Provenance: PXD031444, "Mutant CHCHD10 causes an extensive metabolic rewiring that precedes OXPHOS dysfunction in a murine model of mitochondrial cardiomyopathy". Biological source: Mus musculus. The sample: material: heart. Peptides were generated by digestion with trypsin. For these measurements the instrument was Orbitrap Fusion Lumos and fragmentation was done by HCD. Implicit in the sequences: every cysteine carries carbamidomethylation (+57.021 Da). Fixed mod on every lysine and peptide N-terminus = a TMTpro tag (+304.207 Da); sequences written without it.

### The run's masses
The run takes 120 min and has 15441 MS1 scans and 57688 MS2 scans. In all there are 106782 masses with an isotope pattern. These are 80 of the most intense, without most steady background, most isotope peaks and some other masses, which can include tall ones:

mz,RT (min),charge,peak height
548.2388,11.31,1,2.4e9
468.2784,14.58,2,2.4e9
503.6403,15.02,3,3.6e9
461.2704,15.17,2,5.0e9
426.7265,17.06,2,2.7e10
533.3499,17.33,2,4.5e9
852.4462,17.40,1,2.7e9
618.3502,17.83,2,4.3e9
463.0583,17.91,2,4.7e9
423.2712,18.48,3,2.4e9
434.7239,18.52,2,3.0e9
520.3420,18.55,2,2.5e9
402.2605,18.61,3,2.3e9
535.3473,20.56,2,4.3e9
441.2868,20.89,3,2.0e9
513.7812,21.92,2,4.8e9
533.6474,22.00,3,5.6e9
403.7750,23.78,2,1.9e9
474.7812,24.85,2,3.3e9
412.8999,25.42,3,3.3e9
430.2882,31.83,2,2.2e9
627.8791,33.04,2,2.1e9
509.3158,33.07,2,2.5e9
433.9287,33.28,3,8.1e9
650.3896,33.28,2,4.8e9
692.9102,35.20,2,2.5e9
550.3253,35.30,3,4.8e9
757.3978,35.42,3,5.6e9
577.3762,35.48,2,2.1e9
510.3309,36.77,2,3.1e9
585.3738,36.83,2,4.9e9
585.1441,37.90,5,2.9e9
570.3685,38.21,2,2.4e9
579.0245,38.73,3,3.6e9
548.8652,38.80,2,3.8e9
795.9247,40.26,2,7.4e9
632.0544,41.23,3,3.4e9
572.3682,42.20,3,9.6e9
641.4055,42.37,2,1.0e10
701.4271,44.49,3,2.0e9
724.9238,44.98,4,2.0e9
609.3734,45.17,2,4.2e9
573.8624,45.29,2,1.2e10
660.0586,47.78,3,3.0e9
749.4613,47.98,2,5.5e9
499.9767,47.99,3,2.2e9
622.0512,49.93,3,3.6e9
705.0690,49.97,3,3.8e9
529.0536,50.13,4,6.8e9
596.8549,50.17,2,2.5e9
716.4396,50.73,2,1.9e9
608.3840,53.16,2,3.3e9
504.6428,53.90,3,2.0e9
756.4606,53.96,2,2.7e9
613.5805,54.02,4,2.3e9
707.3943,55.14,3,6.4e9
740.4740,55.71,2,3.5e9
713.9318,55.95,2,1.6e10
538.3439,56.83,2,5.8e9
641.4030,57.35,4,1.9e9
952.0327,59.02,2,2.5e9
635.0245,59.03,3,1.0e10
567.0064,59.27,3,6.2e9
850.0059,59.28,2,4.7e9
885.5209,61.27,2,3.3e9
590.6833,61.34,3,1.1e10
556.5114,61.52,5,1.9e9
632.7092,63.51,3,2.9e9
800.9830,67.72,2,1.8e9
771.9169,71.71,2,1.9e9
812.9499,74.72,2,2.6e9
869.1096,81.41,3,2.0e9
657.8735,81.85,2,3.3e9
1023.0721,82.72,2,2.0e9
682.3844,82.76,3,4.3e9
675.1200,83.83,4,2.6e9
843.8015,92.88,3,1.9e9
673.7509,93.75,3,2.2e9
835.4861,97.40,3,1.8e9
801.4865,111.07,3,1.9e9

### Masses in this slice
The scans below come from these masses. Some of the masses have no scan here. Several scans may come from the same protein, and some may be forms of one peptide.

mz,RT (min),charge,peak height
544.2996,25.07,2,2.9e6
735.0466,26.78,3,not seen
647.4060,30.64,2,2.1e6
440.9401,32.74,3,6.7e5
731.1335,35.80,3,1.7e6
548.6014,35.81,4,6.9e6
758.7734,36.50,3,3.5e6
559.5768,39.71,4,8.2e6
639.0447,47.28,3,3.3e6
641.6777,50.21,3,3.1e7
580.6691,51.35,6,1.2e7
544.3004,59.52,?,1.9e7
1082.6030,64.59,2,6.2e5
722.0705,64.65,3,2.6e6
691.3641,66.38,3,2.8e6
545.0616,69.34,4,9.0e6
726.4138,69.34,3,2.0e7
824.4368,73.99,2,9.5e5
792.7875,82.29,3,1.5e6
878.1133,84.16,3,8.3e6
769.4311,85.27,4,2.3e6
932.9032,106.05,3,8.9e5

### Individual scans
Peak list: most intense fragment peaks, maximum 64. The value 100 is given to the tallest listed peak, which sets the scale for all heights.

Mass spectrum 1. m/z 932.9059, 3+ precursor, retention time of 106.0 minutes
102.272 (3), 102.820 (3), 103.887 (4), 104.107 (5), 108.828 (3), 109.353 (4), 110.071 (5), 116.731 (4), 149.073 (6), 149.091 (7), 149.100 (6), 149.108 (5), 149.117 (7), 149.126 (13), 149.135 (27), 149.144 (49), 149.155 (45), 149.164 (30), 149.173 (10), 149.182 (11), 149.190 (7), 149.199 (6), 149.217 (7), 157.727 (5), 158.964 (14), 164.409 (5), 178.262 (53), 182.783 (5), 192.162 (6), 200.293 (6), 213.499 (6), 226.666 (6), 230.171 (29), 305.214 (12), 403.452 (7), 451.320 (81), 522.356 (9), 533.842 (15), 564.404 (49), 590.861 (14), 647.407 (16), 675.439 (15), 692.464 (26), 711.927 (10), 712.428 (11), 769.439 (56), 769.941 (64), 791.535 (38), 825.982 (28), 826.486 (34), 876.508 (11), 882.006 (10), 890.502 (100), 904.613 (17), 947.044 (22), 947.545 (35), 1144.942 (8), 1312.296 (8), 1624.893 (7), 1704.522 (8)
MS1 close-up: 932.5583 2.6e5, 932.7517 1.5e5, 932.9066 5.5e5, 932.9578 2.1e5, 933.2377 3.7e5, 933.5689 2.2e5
Fragment ions: 451.32 y1 +K, 564.40 y2 +L, 692.46 y3 +Q, 791.54 y4 +V, 904.61 y5 +I, 533.84 b4^2, 590.86 b5^2 +N, 647.41 b6^2 +L, 711.93 b7^2 +E, 769.44 b8^2 +D, 825.98 b9^2 +L, 890.50 b10^2 +E, 947.04 b11^2 +I, 675.44 y3-NH3, 305.21 intact tag, 712.43 b7^2 isotope, 769.94 b8^2 isotope, 826.49 b9^2 isotope, 947.55 b11^2 isotope
Candidate: SKLENLEDLEIIVQLK
Assignment confidence: 0.99

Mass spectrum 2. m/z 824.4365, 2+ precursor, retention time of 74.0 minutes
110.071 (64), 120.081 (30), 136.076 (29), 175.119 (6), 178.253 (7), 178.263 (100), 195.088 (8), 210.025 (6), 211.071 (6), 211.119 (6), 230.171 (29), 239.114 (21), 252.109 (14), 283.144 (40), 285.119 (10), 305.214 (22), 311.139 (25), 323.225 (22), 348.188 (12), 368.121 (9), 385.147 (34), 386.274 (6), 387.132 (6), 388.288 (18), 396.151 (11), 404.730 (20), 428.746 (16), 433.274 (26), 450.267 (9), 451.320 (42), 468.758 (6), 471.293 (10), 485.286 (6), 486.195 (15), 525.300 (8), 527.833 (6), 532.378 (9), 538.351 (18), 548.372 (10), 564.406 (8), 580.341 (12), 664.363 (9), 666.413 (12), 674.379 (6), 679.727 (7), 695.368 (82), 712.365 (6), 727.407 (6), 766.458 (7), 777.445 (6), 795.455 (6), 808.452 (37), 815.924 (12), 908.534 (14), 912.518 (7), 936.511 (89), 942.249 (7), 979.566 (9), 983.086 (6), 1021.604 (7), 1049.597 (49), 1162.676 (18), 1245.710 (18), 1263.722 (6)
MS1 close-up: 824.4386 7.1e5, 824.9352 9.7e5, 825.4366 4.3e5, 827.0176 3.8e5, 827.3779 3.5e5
Fragment ions: 385.15 y3 +HND, 486.20 y4 +T, 712.37 y6 +LL, 433.27 b1 +Q, 580.34 b2 +F, 695.37 b3 +D, 808.45 b4 +I, 936.51 b5 +Q, 1049.60 b6 +L, 1162.68 b7 +L, 1263.72 b8 +T, 368.12 y3-NH3, 1245.71 b8-H2O, 1021.60 a6, 815.92 prec-NH3^2, 211.12 internal TH-CO, 239.11 internal TH, 252.11 internal HN, 110.07 immonium H, 120.08 immonium F, 305.21 intact tag
Candidate: QFDIQLLTHND
Assignment confidence: 0.99

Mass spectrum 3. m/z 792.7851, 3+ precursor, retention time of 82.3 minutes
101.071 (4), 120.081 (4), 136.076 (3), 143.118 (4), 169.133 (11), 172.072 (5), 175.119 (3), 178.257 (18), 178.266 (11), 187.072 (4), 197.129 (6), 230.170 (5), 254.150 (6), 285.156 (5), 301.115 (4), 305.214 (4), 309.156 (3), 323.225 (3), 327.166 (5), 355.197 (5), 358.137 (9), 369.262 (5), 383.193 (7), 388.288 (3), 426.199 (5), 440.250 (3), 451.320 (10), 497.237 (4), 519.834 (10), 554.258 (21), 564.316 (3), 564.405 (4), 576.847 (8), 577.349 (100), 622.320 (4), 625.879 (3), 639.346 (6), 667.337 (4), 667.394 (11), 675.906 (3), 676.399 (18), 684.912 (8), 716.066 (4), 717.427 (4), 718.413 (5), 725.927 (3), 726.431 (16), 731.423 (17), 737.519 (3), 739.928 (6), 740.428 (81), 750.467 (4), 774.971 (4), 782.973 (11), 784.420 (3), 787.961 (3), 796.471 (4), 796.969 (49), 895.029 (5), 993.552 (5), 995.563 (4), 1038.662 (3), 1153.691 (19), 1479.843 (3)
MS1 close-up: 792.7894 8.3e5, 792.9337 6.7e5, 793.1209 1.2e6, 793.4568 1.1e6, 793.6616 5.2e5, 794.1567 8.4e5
Fragment ions: 784.42 y8, 737.52 b1 +K, 369.26 b1^2, 1038.66 b4 +MGL, 519.83 b4^2, 1153.69 b5 +D, 577.35 b5^2, 625.88 b6^2 +P, 676.40 b7^2 +T, 1479.84 b8 +Q, 740.43 b8^2, 796.97 b9^2 +L, 895.03 b11^2 +PV, 667.39 b7-H2O^2, 731.42 b8-H2O^2, 787.96 b9-H2O^2, 169.13 internal PV-CO, 172.07 internal NG, 187.07 internal GE, 197.13 internal PV, 254.15 internal PVG, 285.16 internal NGI, 301.12 internal GEN, 309.16 internal PTQ-H2O, 327.17 internal PTQ, 358.14 internal GENG, 383.19 internal GLDP, 440.25 internal PTQL, 497.24 internal PVGEN, 554.26 internal PVGENG, 101.07 immonium Q, 305.21 intact tag
Candidate: KMGLDPTQLPVGENGIV
Assignment confidence: 0.99

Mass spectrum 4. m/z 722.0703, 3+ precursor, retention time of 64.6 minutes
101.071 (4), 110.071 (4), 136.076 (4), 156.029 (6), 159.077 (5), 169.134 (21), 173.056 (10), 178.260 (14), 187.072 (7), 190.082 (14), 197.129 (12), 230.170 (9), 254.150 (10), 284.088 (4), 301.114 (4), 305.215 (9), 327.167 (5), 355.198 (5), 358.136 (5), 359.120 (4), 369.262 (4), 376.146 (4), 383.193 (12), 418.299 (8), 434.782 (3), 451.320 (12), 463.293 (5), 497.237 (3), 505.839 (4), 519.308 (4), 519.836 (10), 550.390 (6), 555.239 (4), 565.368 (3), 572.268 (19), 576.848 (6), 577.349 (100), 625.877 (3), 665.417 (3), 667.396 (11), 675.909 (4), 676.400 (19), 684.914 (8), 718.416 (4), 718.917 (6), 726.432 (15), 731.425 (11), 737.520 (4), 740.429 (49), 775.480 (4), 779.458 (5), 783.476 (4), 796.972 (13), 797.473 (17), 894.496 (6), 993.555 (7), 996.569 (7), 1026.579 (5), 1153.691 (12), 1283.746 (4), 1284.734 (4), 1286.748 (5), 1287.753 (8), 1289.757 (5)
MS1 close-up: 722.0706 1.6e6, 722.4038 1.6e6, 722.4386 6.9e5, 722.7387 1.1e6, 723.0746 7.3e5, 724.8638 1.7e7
Relative to scan 3, the neutral mass is about 212.14 Da lighter. Shared peaks include that scan's b1^2, b4^2, b5, b5^2, b6^2, b7^2, b8^2 and b9^2. Shifted by that mass: that scan's y8 to 572.27 (y6 here).
Fragment ions: 190.08 y2 +NG, 376.15 y4 +GE, 572.27 y6 +PV, 737.52 b1 +K, 369.26 b1^2, 434.78 b2^2 +M, 463.29 b3^2 +G, 519.84 b4^2 +L, 1153.69 b5 +D, 577.35 b5^2, 625.88 b6^2 +P, 676.40 b7^2 +T, 740.43 b8^2 +Q, 796.97 b9^2 +L, 173.06 y2-NH3, 301.11 y3-H2O, 358.14 y4-H2O, 359.12 y4-NH3, 555.24 y6-NH3, 667.40 b7-H2O^2, 731.43 b8-H2O^2, 159.08 internal GE-CO, 169.13 internal PV-CO, 187.07 internal GE, 197.13 internal PV, 254.15 internal PVG, 327.17 internal PTQ, 383.19 internal GLDP, 497.24 internal PVGEN, 101.07 immonium Q, 305.22 intact tag, 797.47 b9^2 isotope
Candidate: KMGLDPTQLPVGENG
Assignment confidence: 0.99

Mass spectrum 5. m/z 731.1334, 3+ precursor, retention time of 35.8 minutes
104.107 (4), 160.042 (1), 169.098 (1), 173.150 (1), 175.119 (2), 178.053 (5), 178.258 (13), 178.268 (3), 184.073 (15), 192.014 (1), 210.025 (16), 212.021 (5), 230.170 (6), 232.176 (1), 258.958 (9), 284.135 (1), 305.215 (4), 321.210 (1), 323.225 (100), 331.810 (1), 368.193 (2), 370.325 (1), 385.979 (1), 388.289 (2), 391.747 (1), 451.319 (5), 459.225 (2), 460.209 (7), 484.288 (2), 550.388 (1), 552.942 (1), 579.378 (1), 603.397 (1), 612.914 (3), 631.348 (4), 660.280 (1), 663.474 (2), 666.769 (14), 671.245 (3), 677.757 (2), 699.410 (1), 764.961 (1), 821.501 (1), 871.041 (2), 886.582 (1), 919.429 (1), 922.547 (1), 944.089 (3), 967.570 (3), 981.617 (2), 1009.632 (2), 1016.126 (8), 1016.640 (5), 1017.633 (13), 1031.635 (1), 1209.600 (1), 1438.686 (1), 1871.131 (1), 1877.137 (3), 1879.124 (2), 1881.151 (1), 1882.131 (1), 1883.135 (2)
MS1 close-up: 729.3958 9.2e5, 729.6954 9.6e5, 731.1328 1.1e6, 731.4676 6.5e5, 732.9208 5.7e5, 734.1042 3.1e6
Fragment ions: 451.32 y1 +K, 550.39 y2 +V, 663.47 y3 +L, 612.91 y5^2 +KE, 886.58 y7^2 +KD, 967.57 b3 +DKD, 484.29 b3^2, 764.96 b5^2 +KE, 821.50 b6^2 +L, 871.04 b7^2 +V, 305.22 intact tag
Candidate: DKDKELVK
Assignment confidence: 0.90

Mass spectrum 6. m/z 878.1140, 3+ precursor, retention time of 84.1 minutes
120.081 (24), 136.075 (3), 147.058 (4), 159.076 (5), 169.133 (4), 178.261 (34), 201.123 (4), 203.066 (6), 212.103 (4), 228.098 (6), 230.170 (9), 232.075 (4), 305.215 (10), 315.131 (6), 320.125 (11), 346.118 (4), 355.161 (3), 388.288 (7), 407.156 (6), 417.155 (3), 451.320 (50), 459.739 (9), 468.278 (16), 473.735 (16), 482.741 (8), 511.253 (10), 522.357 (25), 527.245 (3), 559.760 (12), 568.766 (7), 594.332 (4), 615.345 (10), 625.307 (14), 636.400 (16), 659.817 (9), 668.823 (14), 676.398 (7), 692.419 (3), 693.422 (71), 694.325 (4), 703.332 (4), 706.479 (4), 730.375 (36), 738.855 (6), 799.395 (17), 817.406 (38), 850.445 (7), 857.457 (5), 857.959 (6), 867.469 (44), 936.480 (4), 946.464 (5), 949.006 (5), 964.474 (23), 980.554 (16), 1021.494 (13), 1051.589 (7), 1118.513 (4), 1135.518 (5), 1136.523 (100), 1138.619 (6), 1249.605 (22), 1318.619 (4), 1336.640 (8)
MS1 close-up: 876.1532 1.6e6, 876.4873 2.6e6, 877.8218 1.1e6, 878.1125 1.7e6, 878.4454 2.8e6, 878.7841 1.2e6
Fragment ions: 451.32 y1 +K, 1051.59 y7, 1138.62 y8 +S, 468.28 b1 +Y, 615.35 b2 +F, 730.38 b3 +D, 817.41 b4 +S, 964.47 b5 +F, 1021.49 b6 +G, 1136.52 b7 +D, 1249.61 b8 +L, 1336.64 b9 +S, 799.40 b4-H2O, 946.46 b5-H2O, 1118.51 b7-H2O, 1318.62 b9-H2O, 936.48 a5, 159.08 internal SA, 201.12 internal LS, 203.07 internal DS, 320.13 internal FGD, 407.16 internal DSFG, 120.08 immonium F, 136.08 immonium Y, 305.22 intact tag
Candidate: YFDSFGDLSSASAIM(+15.99)GN(+0.98)PK
Assignment confidence: 0.85
Lower-ranked matches: YFDSFGDLSSASAIMGN(+0.98)P(+15.99)K 0.10
Positional isomers that this scan does not fully resolve.

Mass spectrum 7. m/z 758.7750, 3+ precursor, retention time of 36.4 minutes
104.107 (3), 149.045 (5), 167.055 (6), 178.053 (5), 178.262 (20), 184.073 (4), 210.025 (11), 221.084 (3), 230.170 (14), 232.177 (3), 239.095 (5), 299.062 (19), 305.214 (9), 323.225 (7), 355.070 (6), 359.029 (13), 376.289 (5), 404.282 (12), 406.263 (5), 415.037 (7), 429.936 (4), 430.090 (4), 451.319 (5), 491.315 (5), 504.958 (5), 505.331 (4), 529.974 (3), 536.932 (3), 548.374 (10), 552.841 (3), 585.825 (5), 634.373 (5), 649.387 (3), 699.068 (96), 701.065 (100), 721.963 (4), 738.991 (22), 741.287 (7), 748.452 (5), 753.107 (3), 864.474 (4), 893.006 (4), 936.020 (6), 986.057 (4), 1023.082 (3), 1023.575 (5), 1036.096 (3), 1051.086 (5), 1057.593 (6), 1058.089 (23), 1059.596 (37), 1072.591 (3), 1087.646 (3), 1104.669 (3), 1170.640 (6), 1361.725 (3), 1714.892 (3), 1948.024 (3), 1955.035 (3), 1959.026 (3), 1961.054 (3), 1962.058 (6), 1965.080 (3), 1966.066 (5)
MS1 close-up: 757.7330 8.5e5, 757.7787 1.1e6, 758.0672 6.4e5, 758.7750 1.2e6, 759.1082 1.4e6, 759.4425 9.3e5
Fragment ions: 451.32 y1 +K, 548.37 y2 +P, 1170.64 y8, 585.83 y8^2, 936.02 y15^2, 404.28 b1 +V, 491.32 b2 +S, 649.39 b4 +GT, 748.45 b5 +V, 1104.67 b8 +ISR, 552.84 b8^2, 1087.65 b8-NH3, 376.29 a1, 305.21 intact tag
Candidate: VSGTVISRPPGQENPK
Assignment confidence: 0.90

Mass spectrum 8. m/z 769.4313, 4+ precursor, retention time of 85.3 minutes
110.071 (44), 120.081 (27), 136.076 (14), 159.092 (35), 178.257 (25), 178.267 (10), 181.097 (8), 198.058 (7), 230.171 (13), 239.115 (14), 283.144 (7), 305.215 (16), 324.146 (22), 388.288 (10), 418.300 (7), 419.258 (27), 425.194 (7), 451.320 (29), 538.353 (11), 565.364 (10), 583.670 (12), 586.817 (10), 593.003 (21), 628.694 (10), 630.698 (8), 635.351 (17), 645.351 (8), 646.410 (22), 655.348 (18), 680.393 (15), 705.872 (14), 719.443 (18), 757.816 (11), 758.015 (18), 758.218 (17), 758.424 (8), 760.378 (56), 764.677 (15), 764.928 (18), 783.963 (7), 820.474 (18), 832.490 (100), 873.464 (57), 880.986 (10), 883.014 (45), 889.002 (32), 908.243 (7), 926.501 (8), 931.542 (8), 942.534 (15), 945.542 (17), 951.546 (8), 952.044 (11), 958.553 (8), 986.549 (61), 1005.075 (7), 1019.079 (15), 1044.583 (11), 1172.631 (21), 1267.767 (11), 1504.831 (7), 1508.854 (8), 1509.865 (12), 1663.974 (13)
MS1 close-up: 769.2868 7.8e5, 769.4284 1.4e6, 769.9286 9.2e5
Fragment ions: 635.35 y5, 1267.77 y8 +SIK, 719.44 y10^2 +GI, 783.96 y11^2 +E, 1663.97 y12 +P, 832.49 y12^2, 883.01 y13^2 +T, 951.55 y14^2 +H, 1044.58 y15^2 +W, 419.26 b1 +N, 645.35 b3 +PE, 760.38 b4 +D, 873.46 b5 +L, 986.55 b6 +I, 1172.63 b7 +W, 655.35 b8^2 +H, 705.87 b9^2 +T, 942.53 y14-H2O^2, 958.55 a6, 764.68 prec-H2O^4, 764.93 prec-NH3^4, 239.12 internal HT, 324.15 internal WH, 425.19 internal WHT, 110.07 immonium H, 136.08 immonium Y, 159.09 immonium W, 305.22 intact tag, 952.04 y14^2 isotope
Candidate: NPEDLIWHTPEGISIKPLYSR picked at isotope +1
Assignment confidence: 0.99

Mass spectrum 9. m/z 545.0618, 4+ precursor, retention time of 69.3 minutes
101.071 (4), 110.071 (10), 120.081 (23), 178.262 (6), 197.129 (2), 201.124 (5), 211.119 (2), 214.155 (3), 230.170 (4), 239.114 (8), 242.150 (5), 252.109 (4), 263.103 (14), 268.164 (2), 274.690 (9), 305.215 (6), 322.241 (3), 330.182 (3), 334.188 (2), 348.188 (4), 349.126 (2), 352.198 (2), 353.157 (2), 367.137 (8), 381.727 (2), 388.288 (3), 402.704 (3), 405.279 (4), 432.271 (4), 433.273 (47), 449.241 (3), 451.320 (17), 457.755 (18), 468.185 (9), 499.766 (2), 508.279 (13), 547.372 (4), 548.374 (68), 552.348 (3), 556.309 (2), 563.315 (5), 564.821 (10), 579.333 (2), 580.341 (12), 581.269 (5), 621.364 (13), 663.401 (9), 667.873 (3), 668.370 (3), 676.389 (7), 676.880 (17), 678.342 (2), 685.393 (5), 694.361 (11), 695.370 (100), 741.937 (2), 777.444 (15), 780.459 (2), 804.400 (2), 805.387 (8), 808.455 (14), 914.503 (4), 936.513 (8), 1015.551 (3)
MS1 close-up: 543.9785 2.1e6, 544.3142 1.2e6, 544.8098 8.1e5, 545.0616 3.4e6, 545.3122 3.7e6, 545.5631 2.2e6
Against scan 2, the neutral mass is about 529.36 Da heavier. Recurring here: scan 2's b1, b2, b3, b4 and b5. Moved by the same mass: that scan's y3 to 914.50 (y5 here), y4 to 1015.55 (y6 here).
Fragment ions: 451.32 y1 +K, 548.37 y2 +P, 274.69 y2^2, 663.40 y3 +D, 777.44 y4 +N, 914.50 y5 +H, 457.76 y5^2, 1015.55 y6 +T, 508.28 y6^2, 564.82 y7^2 +L, 621.36 y8^2 +L, 685.39 y9^2 +Q, 741.94 y10^2 +I, 433.27 b1 +Q, 580.34 b2 +F, 695.37 b3 +D, 808.46 b4 +I, 936.51 b5 +Q, 449.24 y5-NH3^2, 499.77 y6-NH3^2, 556.31 y7-NH3^2, 676.39 y9-H2O^2, 676.88 y9-NH3^2, 563.32 b2-NH3, 678.34 b3-NH3, 405.28 a1, 552.35 a2, 780.46 a4, 211.12 internal TH-CO, 214.16 internal IQ-CO, 239.11 internal TH, 242.15 internal IQ, 252.11 internal HN, 263.10 internal FD, 334.19 internal LTH-H2O, 352.20 internal LTH, 353.16 internal THN, 367.14 internal HND, 468.19 internal THND, 101.07 immonium Q, 110.07 immonium H, 120.08 immonium F, 305.22 intact tag
Candidate: QFDIQLLTHNDPK
Assignment confidence: 0.99

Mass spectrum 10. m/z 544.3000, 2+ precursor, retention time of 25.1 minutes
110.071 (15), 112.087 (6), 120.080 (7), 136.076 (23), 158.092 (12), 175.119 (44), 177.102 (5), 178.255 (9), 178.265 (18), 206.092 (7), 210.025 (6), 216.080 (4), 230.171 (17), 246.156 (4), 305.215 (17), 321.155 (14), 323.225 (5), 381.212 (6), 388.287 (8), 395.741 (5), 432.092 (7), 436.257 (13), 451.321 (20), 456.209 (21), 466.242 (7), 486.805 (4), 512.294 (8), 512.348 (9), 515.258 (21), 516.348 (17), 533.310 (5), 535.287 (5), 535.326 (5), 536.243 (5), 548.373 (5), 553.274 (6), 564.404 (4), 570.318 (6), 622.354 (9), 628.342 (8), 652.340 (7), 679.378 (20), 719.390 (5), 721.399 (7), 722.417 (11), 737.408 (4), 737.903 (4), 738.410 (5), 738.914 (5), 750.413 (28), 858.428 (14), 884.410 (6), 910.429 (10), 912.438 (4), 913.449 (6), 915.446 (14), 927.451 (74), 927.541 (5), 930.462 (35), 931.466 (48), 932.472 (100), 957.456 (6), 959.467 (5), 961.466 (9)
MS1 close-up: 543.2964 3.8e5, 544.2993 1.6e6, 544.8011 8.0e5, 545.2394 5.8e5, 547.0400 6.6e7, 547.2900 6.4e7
Fragment ions: 175.12 y1 +R, 466.24 y4 +GAY, 553.27 y5 +S, 652.34 y6 +V, 436.26 b1 +M, 535.33 b2 +V, 622.35 b3 +S, 679.38 b4 +G, 750.41 b5 +A, 158.09 y1-NH3, 321.16 y2-NH3, 536.24 y5-NH3, 722.42 a5, 535.29 prec-H2O^2, 112.09 immonium R-NH3, 136.08 immonium Y, 305.22 intact tag
Candidate: MVSGAYR
Assignment confidence: 0.99

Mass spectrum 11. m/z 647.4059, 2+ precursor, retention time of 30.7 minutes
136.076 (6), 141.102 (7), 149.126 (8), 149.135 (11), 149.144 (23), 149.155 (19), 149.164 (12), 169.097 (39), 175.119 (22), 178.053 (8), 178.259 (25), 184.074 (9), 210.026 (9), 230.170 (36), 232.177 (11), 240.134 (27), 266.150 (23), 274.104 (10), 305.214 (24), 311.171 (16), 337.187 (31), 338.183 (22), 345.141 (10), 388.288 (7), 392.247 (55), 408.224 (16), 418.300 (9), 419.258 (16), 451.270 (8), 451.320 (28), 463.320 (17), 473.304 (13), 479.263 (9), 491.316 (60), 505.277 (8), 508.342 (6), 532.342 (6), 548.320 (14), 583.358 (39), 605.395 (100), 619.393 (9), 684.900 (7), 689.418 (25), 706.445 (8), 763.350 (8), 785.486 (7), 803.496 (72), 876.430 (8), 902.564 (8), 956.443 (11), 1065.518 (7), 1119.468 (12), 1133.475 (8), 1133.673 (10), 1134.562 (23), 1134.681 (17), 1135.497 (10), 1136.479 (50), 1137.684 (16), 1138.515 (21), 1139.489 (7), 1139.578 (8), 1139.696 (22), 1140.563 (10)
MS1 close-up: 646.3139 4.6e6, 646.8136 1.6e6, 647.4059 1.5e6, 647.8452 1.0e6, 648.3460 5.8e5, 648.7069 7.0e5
Fragment ions: 451.32 y1 +K, 508.34 y2 +G, 605.40 y3 +P, 706.45 y4 +T, 803.50 y5 +P, 902.56 y6 +V, 392.25 b1 +S, 491.32 b2 +V, 689.42 b4 +PT, 785.49 y5-H2O, 473.30 b2-H2O, 463.32 a2, 305.21 intact tag
Candidate: SVPTPGK
Assignment confidence: 0.99

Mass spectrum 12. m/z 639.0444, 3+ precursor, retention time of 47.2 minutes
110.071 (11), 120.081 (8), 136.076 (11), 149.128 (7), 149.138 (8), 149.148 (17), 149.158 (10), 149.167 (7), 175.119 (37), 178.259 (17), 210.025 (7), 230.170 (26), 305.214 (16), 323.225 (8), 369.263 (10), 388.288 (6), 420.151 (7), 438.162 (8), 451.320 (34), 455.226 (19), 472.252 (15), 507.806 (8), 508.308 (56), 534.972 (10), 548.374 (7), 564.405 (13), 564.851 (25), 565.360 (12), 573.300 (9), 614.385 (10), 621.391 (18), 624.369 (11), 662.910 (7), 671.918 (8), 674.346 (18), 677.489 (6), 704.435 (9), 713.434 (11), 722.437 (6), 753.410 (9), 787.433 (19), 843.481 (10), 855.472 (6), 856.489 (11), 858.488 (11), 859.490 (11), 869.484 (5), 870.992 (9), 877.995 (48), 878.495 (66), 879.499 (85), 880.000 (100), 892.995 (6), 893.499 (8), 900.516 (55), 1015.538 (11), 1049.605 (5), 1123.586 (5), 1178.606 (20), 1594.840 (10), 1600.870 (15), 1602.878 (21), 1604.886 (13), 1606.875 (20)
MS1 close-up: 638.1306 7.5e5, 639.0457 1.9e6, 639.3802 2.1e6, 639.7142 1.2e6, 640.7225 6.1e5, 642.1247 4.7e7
Fragment ions: 175.12 y1 +R, 472.25 y4 +PAE, 573.30 y5 +T, 674.35 y6 +T, 787.43 y7 +I, 900.52 y8 +I, 1015.54 y9 +D, 1178.61 y10 +Y, 369.26 b1^2 +K, 508.31 b3^2 +YD, 564.85 b4^2 +I, 621.39 b5^2 +I, 671.92 b6^2 +T, 722.44 b7^2 +T, 455.23 y4-NH3, 662.91 b6-H2O^2, 713.43 b7-H2O^2, 136.08 immonium Y, 305.21 intact tag
Candidate: KYDIITTPAER
Assignment confidence: 0.99

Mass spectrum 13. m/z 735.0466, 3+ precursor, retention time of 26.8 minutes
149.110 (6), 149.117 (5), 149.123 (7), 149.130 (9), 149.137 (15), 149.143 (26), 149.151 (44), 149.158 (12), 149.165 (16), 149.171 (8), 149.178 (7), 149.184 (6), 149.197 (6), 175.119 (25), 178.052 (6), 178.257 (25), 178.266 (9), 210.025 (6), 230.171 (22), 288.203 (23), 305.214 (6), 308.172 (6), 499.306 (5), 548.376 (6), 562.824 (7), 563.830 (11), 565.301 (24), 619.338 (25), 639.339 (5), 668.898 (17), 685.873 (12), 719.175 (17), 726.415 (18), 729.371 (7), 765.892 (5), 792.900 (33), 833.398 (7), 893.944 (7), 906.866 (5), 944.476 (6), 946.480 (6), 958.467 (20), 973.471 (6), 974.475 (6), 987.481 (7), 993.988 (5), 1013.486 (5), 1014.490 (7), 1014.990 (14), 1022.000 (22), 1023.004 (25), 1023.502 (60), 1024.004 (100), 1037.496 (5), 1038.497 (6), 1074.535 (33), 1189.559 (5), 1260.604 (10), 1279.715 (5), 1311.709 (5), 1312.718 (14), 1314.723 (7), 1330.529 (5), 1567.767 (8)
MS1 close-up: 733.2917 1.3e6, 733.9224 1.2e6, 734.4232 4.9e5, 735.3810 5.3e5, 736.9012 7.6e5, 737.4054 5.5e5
Fragment ions: 175.12 y1 +R, 288.20 y2 +L, 833.40 y6, 946.48 y7 +L, 1074.54 y8 +Q, 1189.56 y9 +D, 1260.60 y10 +A, 792.90 y13^2 +PAR, 619.34 b3 +GQE, 565.30 b8^2, 685.87 b10^2 +QL, 765.89 b11^2 +C, 893.94 b13^2 +QQ, 958.47 b14^2 +E, 1567.77 y13-NH3, 729.37 prec-NH3^3, 305.21 intact tag
Candidate: GQEPARADQLCQQELR
Assignment confidence: 0.99

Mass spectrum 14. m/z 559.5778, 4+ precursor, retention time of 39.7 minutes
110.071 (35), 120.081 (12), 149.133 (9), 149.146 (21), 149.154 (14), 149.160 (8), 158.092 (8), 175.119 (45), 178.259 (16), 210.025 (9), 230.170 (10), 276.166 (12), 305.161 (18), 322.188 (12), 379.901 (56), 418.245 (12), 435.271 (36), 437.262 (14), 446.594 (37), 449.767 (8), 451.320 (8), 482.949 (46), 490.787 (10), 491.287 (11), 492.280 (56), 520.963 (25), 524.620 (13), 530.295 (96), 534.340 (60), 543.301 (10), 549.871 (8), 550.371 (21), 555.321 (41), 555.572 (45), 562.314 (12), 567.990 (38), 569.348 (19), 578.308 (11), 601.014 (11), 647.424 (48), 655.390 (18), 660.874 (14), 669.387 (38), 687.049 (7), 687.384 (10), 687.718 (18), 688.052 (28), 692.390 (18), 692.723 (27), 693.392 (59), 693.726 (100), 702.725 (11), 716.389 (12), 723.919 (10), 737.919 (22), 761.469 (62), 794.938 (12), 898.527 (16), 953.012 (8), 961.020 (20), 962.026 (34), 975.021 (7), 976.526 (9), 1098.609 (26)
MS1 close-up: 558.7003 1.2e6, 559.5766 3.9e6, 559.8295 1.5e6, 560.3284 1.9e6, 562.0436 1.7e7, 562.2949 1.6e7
Fragment ions: 175.12 y1 +R, 322.19 y2 +F, 435.27 y3 +L, 534.34 y4 +V, 647.42 y5 +L, 761.47 y6 +N, 898.53 y7 +H, 449.77 y7^2, 1098.61 y9 +AE, 569.35 b4^2, 379.90 b4^3, 669.39 b6^2 +AE, 446.59 b6^3, 737.92 b7^2 +H, 492.28 b7^3, 794.94 b8^2 +N, 530.30 b8^3, 567.99 b9^3 +L, 601.01 b10^3 +V, 158.09 y1-NH3, 305.16 y2-NH3, 418.25 y3-NH3, 660.87 b6-NH3^2, 555.32 prec-NH3^4, 110.07 immonium H, 120.08 immonium F, 555.57 prec-NH3^4 isotope
Candidate: KREDAEHNLVLFR
Assignment confidence: 0.99

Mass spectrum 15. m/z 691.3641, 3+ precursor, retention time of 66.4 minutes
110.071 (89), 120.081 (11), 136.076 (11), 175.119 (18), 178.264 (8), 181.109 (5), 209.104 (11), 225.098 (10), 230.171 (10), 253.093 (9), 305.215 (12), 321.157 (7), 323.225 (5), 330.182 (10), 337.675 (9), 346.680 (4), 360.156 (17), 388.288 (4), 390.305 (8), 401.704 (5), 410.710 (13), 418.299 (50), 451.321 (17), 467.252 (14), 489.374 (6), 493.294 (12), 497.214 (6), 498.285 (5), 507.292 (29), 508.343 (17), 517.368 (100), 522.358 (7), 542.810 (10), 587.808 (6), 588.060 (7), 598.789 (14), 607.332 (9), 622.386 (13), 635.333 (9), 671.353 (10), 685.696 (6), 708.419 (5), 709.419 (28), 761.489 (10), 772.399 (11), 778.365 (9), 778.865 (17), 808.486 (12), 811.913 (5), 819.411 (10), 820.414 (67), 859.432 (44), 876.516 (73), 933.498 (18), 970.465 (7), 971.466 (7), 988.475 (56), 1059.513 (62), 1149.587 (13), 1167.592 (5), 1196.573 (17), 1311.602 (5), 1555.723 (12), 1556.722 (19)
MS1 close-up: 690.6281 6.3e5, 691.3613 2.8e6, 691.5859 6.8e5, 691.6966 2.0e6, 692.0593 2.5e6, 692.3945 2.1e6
Fragment ions: 175.12 y1 +R, 671.35 y5, 772.40 y6 +T, 859.43 y7 +S, 988.48 y8 +E, 1059.51 y9 +A, 1196.57 y10 +H, 598.79 y10^2, 1311.60 y11 +D, 1555.72 y13 +PF, 778.37 y13^2, 418.30 b1 +L, 517.37 b2 +V, 761.49 b4 +PF, 876.52 b5 +D, 507.29 b6^2 +H, 542.81 b7^2 +A, 607.33 b8^2 +E, 321.16 y2-NH3, 970.47 y8-H2O, 498.29 b6-H2O^2, 390.31 a1, 489.37 a2, 685.70 prec-NH3^3, 181.11 internal HA-CO, 209.10 internal HA, 225.10 internal DH-CO, 253.09 internal DH, 360.16 internal PFD, 497.21 internal PFDH, 110.07 immonium H, 120.08 immonium F, 136.08 immonium Y, 305.22 intact tag, 778.87 y13^2 isotope, 971.47 y8-H2O isotope, 1556.72 y13 isotope
Candidate: LVPFDHAESTYGLYR
Assignment confidence: 0.99
Likely interfering peptide: DNTGQIFSVVSNGK, charge 3, m/z 692.05; its peaks: 451.32 y1, 508.34 y2, 622.39 y3, 635.33 b3, 709.42 y4, 808.49 y5, 820.41 b5, 933.50 b6, 1167.59 b8

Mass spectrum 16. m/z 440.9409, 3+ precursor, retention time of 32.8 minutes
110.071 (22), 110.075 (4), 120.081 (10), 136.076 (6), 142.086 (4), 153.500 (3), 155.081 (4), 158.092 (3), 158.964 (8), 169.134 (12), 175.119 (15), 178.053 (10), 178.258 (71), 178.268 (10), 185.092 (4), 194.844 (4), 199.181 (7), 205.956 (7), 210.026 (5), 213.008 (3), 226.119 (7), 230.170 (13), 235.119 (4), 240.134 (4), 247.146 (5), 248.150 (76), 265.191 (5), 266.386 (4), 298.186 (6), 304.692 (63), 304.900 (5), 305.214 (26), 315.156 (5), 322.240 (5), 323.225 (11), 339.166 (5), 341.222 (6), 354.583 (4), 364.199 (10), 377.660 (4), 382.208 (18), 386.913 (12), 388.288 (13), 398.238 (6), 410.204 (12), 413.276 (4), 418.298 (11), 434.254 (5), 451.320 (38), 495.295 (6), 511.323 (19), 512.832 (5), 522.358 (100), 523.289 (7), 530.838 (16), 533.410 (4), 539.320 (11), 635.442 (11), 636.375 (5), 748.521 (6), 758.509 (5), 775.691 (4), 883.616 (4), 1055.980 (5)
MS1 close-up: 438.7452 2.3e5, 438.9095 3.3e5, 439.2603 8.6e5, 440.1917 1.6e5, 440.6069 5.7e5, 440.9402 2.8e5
Fragment ions: nothing assigned
Candidate: no peptide assigned

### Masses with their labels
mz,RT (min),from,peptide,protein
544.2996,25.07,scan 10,MVSGAYR,Mmut
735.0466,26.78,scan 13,GQEPARADQLCQQELR,Prph
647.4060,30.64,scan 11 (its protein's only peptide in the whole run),SVPTPGK,Tmem88 (rests on one peptide)
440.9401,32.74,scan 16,not assigned,-
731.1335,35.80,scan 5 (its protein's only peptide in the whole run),DKDKELVK,Ublcp1 (rests on one peptide)
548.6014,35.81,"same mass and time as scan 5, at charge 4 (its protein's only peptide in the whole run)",DKDKELVK,Ublcp1 (rests on one peptide)
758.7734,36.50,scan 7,VSGTVISRPPGQENPK,Dars2
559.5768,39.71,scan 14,KREDAEHNLVLFR,Prph
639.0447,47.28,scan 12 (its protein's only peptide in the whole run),KYDIITTPAER,Fam174b (rests on one peptide)
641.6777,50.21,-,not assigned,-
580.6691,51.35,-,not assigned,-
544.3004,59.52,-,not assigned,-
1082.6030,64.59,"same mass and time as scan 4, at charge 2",KMGLDPTQLPVGENG,Apip
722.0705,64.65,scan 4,KMGLDPTQLPVGENG,Apip
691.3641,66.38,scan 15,LVPFDHAESTYGLYR,Pgls
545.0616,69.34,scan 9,QFDIQLLTHNDPK,Gclm
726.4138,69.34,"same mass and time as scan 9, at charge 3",QFDIQLLTHNDPK,Gclm
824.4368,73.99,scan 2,QFDIQLLTHND,Gclm
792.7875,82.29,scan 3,KMGLDPTQLPVGENGIV,Apip
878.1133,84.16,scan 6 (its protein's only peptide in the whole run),YFDSFGDLSSASAIM(+15.99)GN(+0.98)PK (site uncertain),Hbb-b2 (or a close relative) (rests on one peptide)
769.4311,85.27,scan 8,NPEDLIWHTPEGISIKPLYSR picked at isotope +1,Mmut
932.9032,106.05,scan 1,SKLENLEDLEIIVQLK,Ankrd1

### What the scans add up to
- Scans 2 and 9: 2 peptides of Glutamate--cysteine ligase regulatory subunit (Gclm, O09172). These scans cover residues 206-218 of its 274 residues.
- Scans 3 and 4: 2 peptides of Methylthioribulose-1-phosphate dehydratase (Apip, Q9WVQ5). These scans cover residues 225-241 of its 241 residues.
- Scans 8 and 10: 2 peptides of Methylmalonyl-CoA mutase, mitochondrial (Mmut, P16332). These scans cover residues 53-73 and 580-586 of its 748 residues.
- Scans 13 and 14: 2 peptides of Peripherin (Prph, P15331). These scans cover residues 138-153 and 193-205 of its 475 residues.